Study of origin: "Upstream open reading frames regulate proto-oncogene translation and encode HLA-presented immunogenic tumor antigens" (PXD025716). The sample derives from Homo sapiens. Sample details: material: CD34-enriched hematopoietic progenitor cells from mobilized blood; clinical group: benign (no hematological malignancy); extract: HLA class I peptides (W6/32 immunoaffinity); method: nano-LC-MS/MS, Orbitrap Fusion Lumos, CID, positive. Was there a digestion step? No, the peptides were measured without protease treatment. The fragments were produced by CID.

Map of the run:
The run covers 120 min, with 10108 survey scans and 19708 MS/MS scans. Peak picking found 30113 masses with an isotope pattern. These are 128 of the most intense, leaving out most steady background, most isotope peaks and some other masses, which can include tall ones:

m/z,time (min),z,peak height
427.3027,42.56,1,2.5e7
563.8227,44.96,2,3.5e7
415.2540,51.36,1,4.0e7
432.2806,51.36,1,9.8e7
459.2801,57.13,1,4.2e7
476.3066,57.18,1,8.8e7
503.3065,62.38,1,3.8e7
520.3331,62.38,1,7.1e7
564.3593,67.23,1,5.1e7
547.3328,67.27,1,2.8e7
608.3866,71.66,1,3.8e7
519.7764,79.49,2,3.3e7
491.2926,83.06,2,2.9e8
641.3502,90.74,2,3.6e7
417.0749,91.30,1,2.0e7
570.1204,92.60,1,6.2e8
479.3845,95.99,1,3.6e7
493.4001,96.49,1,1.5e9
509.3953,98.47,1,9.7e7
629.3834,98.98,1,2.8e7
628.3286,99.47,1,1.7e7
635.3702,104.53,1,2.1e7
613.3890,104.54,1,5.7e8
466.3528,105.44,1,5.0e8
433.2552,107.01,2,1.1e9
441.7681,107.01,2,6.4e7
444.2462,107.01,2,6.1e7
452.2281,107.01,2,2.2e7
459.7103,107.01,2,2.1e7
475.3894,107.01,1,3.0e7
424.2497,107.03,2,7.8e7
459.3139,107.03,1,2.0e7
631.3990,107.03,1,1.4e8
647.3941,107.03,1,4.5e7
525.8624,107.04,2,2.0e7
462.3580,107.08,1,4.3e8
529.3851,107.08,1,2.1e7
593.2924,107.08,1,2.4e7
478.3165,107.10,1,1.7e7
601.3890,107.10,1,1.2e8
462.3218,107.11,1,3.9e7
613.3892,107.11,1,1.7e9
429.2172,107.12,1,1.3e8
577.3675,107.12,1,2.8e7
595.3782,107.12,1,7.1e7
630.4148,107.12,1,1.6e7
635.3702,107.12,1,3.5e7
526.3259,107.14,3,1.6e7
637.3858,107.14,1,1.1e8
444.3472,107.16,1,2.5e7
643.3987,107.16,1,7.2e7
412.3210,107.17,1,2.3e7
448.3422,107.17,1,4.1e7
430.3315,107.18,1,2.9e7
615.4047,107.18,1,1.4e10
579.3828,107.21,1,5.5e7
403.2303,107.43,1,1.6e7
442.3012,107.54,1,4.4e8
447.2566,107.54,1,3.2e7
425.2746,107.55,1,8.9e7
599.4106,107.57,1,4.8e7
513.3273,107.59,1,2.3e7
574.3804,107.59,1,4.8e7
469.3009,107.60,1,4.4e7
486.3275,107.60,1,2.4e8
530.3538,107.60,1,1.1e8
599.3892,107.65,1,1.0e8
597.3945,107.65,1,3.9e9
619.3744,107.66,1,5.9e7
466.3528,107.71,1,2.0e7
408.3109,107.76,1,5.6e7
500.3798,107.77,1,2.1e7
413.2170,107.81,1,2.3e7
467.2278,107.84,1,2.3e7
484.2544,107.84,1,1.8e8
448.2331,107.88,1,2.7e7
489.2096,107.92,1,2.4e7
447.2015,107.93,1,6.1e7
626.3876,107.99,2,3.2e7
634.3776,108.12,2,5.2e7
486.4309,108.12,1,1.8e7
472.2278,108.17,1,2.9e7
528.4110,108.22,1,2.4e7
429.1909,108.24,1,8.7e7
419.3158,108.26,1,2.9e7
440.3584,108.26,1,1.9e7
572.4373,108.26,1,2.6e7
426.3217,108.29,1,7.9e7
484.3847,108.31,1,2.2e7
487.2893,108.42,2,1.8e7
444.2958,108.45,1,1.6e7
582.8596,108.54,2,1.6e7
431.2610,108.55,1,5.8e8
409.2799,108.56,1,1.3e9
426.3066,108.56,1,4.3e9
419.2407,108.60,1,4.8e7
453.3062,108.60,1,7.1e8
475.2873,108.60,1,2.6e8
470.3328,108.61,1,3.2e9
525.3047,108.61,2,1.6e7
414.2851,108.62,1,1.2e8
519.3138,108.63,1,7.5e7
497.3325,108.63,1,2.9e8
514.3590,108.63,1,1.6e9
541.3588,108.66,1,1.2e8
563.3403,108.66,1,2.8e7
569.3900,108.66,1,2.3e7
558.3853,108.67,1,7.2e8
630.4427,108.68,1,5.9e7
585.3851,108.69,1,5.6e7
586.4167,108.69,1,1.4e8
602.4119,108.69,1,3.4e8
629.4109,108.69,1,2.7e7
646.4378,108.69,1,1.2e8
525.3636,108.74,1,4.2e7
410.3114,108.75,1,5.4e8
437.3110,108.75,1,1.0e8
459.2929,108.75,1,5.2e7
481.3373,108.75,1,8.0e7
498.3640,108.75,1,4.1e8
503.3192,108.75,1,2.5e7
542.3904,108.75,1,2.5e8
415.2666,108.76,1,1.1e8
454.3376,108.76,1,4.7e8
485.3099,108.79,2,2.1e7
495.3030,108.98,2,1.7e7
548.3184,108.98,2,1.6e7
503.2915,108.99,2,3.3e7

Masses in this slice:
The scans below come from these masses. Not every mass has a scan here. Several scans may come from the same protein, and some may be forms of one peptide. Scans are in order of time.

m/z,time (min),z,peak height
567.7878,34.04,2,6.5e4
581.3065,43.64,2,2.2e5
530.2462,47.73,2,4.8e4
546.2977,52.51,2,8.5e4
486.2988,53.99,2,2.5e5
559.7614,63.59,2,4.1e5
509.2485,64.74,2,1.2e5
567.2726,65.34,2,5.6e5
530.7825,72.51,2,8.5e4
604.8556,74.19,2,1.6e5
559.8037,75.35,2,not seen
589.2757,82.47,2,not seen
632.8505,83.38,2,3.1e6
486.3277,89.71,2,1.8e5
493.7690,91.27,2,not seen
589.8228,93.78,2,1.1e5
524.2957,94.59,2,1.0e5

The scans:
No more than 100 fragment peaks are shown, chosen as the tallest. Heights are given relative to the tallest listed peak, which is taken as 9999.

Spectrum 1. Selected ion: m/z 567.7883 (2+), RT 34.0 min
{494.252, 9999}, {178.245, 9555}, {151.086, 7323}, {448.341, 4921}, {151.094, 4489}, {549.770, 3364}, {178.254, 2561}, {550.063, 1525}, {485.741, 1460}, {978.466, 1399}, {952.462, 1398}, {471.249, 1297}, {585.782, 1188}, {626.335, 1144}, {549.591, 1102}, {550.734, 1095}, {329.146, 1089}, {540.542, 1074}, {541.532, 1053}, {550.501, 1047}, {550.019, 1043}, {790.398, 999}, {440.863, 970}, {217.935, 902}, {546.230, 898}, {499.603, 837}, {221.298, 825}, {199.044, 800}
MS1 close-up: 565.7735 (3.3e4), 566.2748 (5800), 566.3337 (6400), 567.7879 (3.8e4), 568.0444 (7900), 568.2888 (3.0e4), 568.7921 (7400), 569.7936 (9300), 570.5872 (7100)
Plausible peptides:
* ARHEFTEFV-(amid): toss-up, 60%
Source protein: Short transient receptor potential channel 5 (TRPC5, Q9UL62), if the peptide is right
Annotation: 494.252 b4

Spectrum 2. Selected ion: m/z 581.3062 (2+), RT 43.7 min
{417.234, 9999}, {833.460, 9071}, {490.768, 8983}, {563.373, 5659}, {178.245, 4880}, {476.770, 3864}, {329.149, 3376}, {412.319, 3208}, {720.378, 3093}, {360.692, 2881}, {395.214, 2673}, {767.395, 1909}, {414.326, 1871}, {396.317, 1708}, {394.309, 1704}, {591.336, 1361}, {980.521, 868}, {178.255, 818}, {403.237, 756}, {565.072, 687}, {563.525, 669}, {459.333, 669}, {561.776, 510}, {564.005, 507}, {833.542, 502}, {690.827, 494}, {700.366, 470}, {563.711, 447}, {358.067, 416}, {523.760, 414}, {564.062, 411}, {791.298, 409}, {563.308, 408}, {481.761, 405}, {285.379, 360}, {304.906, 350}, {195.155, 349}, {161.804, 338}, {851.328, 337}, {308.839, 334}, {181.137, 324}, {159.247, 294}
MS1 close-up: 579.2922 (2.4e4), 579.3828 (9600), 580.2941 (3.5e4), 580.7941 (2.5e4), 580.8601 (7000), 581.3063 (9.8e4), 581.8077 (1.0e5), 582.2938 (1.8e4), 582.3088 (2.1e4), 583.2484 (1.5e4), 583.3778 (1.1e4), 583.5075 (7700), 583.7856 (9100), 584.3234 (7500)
Plausible peptides:
* RTHPVEIFY: near certain, 99%
Source protein: ATP-dependent RNA helicase DHX15 (DHX15, O43143)
Annotation: 417.234 b7^2, 833.460 b7, 490.768 b8^2, 329.149 y2, 720.378 b6, 360.692 b6^2, 395.214 b3, 767.395 y6, 591.336 b5, 980.521 b8, 481.761 b8-H2O^2

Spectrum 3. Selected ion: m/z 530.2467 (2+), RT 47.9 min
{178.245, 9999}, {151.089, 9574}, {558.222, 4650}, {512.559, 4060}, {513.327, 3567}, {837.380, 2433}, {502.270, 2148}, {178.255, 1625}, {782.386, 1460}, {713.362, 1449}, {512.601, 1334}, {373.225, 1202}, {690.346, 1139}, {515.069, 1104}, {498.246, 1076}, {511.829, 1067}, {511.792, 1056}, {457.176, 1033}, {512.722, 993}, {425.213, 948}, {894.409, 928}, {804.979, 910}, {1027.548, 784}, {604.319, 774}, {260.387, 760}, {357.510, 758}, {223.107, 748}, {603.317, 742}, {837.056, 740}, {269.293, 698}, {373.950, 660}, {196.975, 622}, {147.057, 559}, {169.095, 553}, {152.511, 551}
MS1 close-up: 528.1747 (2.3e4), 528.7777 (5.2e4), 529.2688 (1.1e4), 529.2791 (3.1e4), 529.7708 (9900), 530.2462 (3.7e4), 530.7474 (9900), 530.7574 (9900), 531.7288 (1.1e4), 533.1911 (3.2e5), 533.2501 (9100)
Plausible peptides:
* KLMETSM(ox)GF: near certain, 99%
Source protein: MAX gene-associated protein (MGA, Q8IWI9)
Annotation: 558.222 y5, 837.380 b7, 502.270 b4, 373.225 b3, 690.346 b6, 498.246 prec-CH4SO^2, 457.176 y4, 894.409 b8, 223.107 y2, 603.317 b5

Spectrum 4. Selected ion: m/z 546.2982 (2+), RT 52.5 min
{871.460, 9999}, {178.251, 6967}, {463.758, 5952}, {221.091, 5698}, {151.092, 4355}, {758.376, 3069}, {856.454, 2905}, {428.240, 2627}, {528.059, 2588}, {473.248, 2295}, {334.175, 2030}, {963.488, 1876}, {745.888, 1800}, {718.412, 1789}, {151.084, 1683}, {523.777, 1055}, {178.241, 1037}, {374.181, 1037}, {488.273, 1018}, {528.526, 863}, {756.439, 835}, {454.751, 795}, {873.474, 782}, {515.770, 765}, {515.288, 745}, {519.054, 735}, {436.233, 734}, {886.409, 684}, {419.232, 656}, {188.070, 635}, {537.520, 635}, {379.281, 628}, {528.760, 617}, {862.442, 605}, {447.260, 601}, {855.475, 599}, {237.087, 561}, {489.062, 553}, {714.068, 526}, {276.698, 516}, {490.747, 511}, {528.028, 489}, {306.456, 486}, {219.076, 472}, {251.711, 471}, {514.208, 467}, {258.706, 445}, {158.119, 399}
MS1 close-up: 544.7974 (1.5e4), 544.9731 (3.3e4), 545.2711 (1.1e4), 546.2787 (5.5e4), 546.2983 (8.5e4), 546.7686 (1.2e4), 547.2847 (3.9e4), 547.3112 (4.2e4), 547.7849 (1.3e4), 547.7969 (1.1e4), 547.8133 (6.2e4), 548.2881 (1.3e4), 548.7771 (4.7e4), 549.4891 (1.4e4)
Plausible peptides:
* KTELFVHAF: near certain, 99%
Source protein: Inositol polyphosphate 4-phosphatase type II (INPP4B, O15327)
Annotation: 463.758 b8^2, 428.240 b7^2, 473.248 y4, 963.488 y8, 718.412 b6, 374.181 y3, 454.751 b8-H2O^2, 419.232 b7-H2O^2, 862.442 y7, 855.475 b7

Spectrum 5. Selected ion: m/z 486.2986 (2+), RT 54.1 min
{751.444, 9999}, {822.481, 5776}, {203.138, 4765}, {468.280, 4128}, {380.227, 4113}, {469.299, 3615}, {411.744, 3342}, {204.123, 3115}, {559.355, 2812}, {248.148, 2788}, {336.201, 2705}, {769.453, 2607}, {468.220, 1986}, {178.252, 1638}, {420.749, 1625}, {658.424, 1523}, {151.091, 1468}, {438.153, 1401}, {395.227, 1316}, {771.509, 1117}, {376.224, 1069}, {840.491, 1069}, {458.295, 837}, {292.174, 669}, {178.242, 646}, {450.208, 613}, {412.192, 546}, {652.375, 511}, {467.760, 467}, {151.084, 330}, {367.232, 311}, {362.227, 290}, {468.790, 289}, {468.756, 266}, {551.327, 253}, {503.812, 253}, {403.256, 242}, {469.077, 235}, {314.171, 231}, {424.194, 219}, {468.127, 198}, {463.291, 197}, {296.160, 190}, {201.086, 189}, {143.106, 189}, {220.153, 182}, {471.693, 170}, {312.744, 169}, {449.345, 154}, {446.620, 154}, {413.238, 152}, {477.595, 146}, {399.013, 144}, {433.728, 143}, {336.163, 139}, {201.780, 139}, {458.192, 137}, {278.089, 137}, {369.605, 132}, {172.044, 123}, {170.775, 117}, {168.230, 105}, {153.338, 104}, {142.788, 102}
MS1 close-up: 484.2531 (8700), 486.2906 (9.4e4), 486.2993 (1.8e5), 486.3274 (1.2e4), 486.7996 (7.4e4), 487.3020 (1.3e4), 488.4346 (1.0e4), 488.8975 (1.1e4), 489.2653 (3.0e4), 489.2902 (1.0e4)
Plausible peptides:
* EALVRTVAL: near certain, 99%
Source protein: Ubiquitin-like modifier-activating enzyme 7 (UBA7, P41226)
Annotation: 751.444 b7-H2O, 822.481 b8-H2O, 203.138 y2, 411.744 b8-H2O^2, 559.355 y5, 769.453 b7, 420.749 b8^2, 658.424 y6, 395.227 b4-H2O, 771.509 y7, 376.224 b7-H2O^2, 840.491 b8, 652.375 b6-H2O, 551.327 b5-H2O, 403.256 y4, 314.171 b3, 296.160 b3-H2O, 201.086 b2, 413.238 b4

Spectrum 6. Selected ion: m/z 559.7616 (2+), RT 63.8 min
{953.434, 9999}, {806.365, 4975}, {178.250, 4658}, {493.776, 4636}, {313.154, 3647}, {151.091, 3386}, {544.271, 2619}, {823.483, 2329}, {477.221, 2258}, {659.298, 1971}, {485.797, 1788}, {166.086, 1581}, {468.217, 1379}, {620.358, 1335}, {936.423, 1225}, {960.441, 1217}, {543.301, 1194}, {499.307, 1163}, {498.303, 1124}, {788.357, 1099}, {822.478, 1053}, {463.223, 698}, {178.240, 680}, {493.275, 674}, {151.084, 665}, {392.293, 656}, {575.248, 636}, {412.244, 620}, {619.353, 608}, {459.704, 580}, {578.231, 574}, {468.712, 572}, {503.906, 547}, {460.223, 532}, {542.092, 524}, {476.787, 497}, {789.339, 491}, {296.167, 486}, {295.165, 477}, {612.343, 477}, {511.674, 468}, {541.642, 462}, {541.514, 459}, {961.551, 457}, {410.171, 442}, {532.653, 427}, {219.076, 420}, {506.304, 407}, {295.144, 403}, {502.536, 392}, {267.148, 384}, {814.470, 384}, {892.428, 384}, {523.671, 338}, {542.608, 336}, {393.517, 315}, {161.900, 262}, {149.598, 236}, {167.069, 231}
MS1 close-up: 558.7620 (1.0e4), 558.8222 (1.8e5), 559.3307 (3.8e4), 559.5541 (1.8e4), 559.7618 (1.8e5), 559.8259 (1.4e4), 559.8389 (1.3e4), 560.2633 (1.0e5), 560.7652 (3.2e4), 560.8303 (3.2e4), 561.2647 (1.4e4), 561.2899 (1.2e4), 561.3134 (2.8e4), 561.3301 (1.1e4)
Plausible peptides:
* ASKEQDFFF: near certain, 99%
Source protein: Putative RNA-binding protein Luc7-like 2 (LUC7L2, Q9Y383)
Annotation: 953.434 b8, 806.365 b7, 313.154 y2, 544.271 b5, 477.221 b8^2, 659.298 b6, 166.086 y1, 468.217 b8-H2O^2, 960.441 y7, 788.357 b7-H2O, 575.248 y4, 460.223 y3, 789.339 b7-NH3, 410.171 int DFF, 295.144 y2-H2O

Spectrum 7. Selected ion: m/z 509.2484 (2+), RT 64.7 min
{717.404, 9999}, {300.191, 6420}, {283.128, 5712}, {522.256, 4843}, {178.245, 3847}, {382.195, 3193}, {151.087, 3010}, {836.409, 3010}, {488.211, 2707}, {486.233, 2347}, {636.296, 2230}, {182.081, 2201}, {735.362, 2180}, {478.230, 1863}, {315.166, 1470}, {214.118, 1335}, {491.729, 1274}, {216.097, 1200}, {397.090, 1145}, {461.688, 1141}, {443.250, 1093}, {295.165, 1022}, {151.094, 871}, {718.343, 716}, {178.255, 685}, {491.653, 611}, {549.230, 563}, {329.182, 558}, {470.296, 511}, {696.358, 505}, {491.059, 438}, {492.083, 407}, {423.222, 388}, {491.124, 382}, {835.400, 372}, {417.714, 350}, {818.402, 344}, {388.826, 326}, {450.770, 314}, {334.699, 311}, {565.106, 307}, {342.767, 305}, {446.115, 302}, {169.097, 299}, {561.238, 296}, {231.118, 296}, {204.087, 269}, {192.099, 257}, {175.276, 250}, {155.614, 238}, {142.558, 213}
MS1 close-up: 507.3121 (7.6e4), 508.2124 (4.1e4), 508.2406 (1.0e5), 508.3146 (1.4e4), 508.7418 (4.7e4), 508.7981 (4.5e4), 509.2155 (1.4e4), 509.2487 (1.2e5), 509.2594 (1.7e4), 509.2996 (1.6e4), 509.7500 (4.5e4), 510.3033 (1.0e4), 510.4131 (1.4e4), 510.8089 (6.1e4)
Plausible peptides:
* GTYSLNVTY: near certain, 99%
Source protein: Filamin-A (FLNA, P21333)
Annotation: 283.128 y2, 522.256 b5, 382.195 y3, 836.409 b8, 636.296 b6, 182.081 y1, 735.362 b7, 478.230 y4-H2O, 315.166 int SLN, 718.343 b7-NH3, 696.358 y6, 818.402 b8-H2O

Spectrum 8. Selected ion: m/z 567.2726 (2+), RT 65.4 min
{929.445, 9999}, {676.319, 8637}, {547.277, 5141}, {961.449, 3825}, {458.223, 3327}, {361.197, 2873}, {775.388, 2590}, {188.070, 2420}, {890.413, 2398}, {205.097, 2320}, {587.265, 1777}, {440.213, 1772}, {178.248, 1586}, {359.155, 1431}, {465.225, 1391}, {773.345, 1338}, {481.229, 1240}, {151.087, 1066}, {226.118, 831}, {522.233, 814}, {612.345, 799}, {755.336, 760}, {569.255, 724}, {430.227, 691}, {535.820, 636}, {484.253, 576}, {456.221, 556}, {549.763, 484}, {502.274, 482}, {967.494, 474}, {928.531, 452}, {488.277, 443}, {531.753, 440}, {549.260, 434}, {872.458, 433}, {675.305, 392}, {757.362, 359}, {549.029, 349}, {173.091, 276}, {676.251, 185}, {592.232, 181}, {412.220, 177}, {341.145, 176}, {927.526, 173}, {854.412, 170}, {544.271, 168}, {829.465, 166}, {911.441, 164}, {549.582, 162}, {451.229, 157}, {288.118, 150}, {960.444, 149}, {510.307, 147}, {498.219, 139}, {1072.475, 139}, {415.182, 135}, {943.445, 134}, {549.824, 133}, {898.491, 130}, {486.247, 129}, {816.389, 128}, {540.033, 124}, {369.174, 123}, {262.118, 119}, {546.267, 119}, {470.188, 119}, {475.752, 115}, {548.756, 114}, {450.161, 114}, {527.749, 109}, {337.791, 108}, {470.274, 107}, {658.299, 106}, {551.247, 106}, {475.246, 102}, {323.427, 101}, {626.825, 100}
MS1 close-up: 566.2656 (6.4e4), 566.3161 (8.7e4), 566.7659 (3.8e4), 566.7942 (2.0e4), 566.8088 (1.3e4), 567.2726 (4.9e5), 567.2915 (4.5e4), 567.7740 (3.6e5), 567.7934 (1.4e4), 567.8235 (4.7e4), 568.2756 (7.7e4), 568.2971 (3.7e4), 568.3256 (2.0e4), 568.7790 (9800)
Plausible peptides:
* ATADVEWRW: near certain, 99%
Source protein: U3 small nucleolar ribonucleoprotein protein IMP4 (IMP4, Q96G21)
Annotation: 929.445 b8, 676.319 y4, 547.277 y3, 961.449 y7, 458.223 b5, 361.197 y2, 775.388 y5, 890.413 y6, 205.097 y1, 587.265 b6, 440.213 b5-H2O, 359.155 b4, 465.225 b8^2, 773.345 b7, 481.229 y7^2, 226.118 b3-H2O, 755.336 b7-H2O, 569.255 b6-H2O, 430.227 a5, 456.221 b8-H2O^2, 531.753 y8^2, 173.091 b2, 341.145 b4-H2O, 911.441 b8-H2O, 288.118 int TAD, 415.182 int ADVE, 943.445 y7-H2O

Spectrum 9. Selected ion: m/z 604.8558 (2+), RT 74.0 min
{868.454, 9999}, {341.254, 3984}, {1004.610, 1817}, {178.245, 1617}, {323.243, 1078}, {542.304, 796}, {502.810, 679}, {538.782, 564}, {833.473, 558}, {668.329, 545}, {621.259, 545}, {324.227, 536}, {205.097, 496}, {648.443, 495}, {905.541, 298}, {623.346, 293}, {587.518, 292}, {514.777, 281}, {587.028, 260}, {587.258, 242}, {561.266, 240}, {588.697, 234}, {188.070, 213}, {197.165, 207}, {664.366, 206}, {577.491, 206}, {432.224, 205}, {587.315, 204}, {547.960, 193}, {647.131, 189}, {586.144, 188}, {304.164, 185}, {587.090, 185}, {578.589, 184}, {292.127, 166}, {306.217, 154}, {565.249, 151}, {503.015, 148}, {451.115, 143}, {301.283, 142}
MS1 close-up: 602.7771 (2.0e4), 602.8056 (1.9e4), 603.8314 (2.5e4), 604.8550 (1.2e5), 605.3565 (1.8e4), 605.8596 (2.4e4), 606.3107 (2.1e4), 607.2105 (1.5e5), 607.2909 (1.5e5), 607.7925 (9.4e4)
Plausible peptides:
* KVLPPLEQVW: near certain, 99%
Source protein: Lysine-specific demethylase 6B (KDM6B, O15054)
Annotation: 868.454 y7, 341.254 b3, 1004.610 b9, 323.243 b3-H2O, 502.810 b9^2, 324.227 b3-NH3, 205.097 y1, 648.443 b6, 905.541 b8, 561.266 y4, 664.366 int PPLEQV, 432.224 y3, 304.164 y2

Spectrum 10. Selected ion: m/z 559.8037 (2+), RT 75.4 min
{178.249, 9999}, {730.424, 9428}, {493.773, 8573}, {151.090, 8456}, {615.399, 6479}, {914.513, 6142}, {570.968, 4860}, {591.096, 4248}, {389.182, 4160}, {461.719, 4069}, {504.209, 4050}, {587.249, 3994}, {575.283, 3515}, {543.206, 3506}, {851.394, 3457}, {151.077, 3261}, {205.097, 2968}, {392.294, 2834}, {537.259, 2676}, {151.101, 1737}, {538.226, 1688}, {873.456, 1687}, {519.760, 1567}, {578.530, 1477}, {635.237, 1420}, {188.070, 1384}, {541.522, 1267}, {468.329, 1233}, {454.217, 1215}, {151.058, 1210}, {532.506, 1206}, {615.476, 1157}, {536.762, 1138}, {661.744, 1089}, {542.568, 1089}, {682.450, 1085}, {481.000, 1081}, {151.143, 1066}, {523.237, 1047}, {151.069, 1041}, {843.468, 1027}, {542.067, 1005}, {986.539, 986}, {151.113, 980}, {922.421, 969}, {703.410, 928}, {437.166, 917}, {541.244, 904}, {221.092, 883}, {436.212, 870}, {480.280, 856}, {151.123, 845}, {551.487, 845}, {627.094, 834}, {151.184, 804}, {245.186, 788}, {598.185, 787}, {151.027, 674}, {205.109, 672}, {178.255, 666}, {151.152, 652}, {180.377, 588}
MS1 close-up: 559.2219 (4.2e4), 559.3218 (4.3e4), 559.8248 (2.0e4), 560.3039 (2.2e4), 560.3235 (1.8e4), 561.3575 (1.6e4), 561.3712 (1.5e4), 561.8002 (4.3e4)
Plausible peptides:
* RVVIFDPSW: near certain, 99%
Source protein: DNA excision repair protein ERCC-6-like (ERCC6L, Q2NKX8)
Annotation: 730.424 b6, 615.399 b5, 914.513 b8, 389.182 y3, 504.209 y4, 205.097 y1, 468.329 b4

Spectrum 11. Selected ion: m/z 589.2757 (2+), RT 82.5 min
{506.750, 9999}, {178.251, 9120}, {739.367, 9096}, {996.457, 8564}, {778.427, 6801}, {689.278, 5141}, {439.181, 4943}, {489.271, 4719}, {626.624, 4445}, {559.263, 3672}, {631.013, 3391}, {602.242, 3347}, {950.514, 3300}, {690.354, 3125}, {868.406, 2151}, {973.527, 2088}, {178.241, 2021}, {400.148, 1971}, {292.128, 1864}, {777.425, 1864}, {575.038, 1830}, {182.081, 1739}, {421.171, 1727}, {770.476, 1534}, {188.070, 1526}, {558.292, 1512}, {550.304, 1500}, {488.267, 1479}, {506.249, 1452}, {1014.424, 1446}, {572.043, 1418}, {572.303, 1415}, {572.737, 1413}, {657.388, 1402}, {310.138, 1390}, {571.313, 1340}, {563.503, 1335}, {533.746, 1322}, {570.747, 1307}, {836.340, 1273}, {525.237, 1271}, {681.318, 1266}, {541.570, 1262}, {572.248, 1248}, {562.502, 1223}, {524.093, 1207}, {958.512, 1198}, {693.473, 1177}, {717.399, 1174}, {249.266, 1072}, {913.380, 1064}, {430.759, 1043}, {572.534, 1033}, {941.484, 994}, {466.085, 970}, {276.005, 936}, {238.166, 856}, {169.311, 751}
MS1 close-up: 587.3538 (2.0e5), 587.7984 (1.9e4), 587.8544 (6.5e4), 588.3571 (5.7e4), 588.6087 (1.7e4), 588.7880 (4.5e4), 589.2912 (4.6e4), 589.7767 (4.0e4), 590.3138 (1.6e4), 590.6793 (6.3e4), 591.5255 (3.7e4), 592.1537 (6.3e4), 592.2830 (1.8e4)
Plausible peptides:
* LLDFSYEQY: near certain, 99%
Source protein: BOS complex subunit NCLN (NCLN, Q969V3)
Annotation: 739.367 b6, 996.457 b8, 689.278 y5, 439.181 y3, 489.271 b4, 602.242 y4, 868.406 b7, 292.128 y2-H2O, 182.081 y1, 421.171 y3-H2O, 558.292 b5-H2O, 310.138 y2, 836.340 y6

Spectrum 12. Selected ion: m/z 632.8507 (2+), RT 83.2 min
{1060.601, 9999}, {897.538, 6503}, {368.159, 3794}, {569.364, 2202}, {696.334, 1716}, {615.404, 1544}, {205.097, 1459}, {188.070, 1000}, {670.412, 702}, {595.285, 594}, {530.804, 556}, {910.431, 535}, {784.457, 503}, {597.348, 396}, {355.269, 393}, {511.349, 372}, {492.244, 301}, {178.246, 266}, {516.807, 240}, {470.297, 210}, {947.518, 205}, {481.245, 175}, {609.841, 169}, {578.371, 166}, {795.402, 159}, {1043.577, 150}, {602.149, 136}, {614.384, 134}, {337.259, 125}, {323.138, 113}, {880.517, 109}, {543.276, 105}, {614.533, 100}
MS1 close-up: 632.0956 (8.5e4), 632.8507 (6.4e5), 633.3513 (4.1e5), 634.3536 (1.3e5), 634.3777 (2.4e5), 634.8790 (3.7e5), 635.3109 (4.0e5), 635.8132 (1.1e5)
Plausible peptides:
* KLIDVTNIYW: near certain, 99%
Source protein: Mis18-binding protein 1 (MIS18BP1, Q6P0N0)
Annotation: 1060.601 b9, 897.538 b8, 368.159 y2, 569.364 b5, 696.334 y5, 205.097 y1, 670.412 b6, 595.285 y4, 530.804 b9^2, 910.431 y7, 784.457 b7, 355.269 b3, 492.244 int TNIY, 470.297 b4, 481.245 y3, 795.402 y6, 1043.577 b9-NH3, 337.259 b3-H2O, 880.517 b8-NH3

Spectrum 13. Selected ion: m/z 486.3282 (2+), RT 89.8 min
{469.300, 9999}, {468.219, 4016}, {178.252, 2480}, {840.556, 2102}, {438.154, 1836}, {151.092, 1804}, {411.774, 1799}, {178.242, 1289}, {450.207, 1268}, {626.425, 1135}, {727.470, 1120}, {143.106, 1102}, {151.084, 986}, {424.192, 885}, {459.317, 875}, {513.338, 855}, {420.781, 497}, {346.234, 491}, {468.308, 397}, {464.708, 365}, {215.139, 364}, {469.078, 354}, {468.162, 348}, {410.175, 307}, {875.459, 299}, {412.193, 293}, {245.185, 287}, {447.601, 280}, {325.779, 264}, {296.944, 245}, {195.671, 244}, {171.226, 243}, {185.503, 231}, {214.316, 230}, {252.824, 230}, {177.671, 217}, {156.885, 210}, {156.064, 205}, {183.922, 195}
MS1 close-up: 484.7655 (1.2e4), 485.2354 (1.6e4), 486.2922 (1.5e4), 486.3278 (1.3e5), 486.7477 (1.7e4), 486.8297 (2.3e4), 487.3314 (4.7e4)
Plausible peptides:
* KALSLLTLL: near certain, 99%
Source protein: Protein TASOR (TASOR, Q9UK61)
Annotation: 840.556 b8, 411.774 b8-H2O^2, 626.425 b6, 727.470 b7, 459.317 y4, 513.338 b5, 420.781 b8^2, 346.234 y3, 245.185 y2

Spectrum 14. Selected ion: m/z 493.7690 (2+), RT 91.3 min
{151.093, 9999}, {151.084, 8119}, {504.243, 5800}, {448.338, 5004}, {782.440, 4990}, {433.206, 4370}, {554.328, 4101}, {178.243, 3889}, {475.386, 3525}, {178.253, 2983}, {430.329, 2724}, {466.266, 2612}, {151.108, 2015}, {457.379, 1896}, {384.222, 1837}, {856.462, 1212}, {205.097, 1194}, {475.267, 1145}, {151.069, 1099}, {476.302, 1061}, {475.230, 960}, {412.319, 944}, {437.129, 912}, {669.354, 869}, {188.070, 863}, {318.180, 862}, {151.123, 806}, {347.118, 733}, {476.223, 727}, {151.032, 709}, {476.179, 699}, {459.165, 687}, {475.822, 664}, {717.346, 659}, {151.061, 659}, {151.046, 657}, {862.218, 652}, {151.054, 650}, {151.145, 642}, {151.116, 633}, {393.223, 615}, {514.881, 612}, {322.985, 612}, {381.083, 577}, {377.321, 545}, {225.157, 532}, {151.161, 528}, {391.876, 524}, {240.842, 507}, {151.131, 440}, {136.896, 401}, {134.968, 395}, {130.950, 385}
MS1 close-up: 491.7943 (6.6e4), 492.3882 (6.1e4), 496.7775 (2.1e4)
Plausible peptides:
* AVVNVADLW: near certain, 99%
Source protein: Poly [ADP-ribose] polymerase tankyrase-2 (TNKS2, Q9H2K2)
Annotation: 504.243 y4, 782.440 b8, 433.206 y3, 554.328 b6, 466.266 b5-NH3, 384.222 b4, 205.097 y1, 669.354 b7, 318.180 y2

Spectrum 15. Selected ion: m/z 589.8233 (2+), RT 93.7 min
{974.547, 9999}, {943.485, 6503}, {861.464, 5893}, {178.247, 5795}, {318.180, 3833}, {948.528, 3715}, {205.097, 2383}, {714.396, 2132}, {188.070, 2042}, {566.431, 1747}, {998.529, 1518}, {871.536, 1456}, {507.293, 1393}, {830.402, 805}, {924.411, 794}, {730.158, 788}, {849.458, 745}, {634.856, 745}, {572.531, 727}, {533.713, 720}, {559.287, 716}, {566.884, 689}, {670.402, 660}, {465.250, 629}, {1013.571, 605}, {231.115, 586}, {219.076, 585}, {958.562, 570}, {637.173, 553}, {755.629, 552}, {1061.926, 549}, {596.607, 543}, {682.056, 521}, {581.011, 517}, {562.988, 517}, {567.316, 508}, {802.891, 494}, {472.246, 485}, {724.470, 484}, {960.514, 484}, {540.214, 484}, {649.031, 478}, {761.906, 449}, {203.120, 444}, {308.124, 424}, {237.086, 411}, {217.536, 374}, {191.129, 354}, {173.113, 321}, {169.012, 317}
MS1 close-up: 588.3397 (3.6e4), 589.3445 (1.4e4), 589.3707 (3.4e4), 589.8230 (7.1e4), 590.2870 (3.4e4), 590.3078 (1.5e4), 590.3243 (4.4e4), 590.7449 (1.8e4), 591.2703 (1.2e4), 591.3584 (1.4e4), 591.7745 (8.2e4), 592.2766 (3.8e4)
Plausible peptides:
* MVVDRLFLW: near certain, 99%
Source protein: Neuronal acetylcholine receptor subunit beta-4 (CHRNB4, P30926) (or a close relative)
Annotation: 974.547 b8, 861.464 b7, 318.180 y2, 948.528 y7, 205.097 y1, 714.396 b6, 849.458 y6, 465.250 y3, 231.115 b2, 203.120 a2

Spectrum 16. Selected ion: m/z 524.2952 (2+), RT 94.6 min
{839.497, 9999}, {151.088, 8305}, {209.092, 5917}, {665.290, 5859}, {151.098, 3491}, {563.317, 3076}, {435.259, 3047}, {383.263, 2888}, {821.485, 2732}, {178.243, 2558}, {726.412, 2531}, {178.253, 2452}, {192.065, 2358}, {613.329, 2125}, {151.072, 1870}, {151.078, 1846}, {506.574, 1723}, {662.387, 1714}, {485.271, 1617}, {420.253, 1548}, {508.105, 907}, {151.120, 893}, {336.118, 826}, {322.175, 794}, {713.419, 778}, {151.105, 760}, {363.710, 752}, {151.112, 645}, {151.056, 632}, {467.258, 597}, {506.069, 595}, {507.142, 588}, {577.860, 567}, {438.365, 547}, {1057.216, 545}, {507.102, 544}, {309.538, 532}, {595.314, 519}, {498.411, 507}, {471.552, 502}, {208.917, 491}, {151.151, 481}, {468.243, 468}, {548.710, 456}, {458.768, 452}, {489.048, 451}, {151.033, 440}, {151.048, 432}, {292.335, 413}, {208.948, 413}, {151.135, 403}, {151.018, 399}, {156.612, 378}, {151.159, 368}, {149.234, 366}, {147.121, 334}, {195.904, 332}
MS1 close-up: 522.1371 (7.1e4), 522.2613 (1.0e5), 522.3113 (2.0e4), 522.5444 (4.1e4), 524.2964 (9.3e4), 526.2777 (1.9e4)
Plausible peptides:
* (pyro)-QPLLGAQGAPL: very likely, 90%
Source protein: Pancreatic polypeptide prohormone (PPY, P01298)
Annotation: 839.497 y9, 209.092 b2, 563.317 b6, 435.259 b4, 726.412 y8, 192.065 b2-NH3, 613.329 y7, 485.271 y5, 322.175 b3, 468.243 y5-NH3

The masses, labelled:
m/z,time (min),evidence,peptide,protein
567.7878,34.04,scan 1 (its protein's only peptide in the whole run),ARHEFTEFV-(amid) (uncertain),"TRPC5, if the peptide is right (rests on one peptide)"
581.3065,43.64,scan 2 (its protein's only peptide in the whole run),RTHPVEIFY,DHX15 (rests on one peptide)
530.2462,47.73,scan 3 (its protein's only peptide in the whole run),KLMETSM(ox)GF,MGA (rests on one peptide)
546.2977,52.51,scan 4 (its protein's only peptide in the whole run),KTELFVHAF,INPP4B (rests on one peptide)
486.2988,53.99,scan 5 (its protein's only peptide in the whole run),EALVRTVAL,UBA7 (rests on one peptide)
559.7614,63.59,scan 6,ASKEQDFFF,LUC7L2
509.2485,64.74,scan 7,GTYSLNVTY,FLNA
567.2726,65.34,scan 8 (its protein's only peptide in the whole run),ATADVEWRW,IMP4 (rests on one peptide)
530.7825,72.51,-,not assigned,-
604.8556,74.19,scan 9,KVLPPLEQVW,KDM6B
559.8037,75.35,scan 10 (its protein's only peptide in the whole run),RVVIFDPSW,ERCC6L (rests on one peptide)
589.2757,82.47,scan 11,LLDFSYEQY,NCLN
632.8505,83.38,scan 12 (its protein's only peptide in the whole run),KLIDVTNIYW,MIS18BP1 (rests on one peptide)
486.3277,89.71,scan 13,KALSLLTLL,TASOR
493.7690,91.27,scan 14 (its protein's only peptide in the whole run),AVVNVADLW,TNKS2 (rests on one peptide)
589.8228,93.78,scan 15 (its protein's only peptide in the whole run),MVVDRLFLW,CHRNB4 (or a close relative) (rests on one peptide)
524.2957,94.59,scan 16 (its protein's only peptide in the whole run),(pyro)-QPLLGAQGAPL,PPY (rests on one peptide)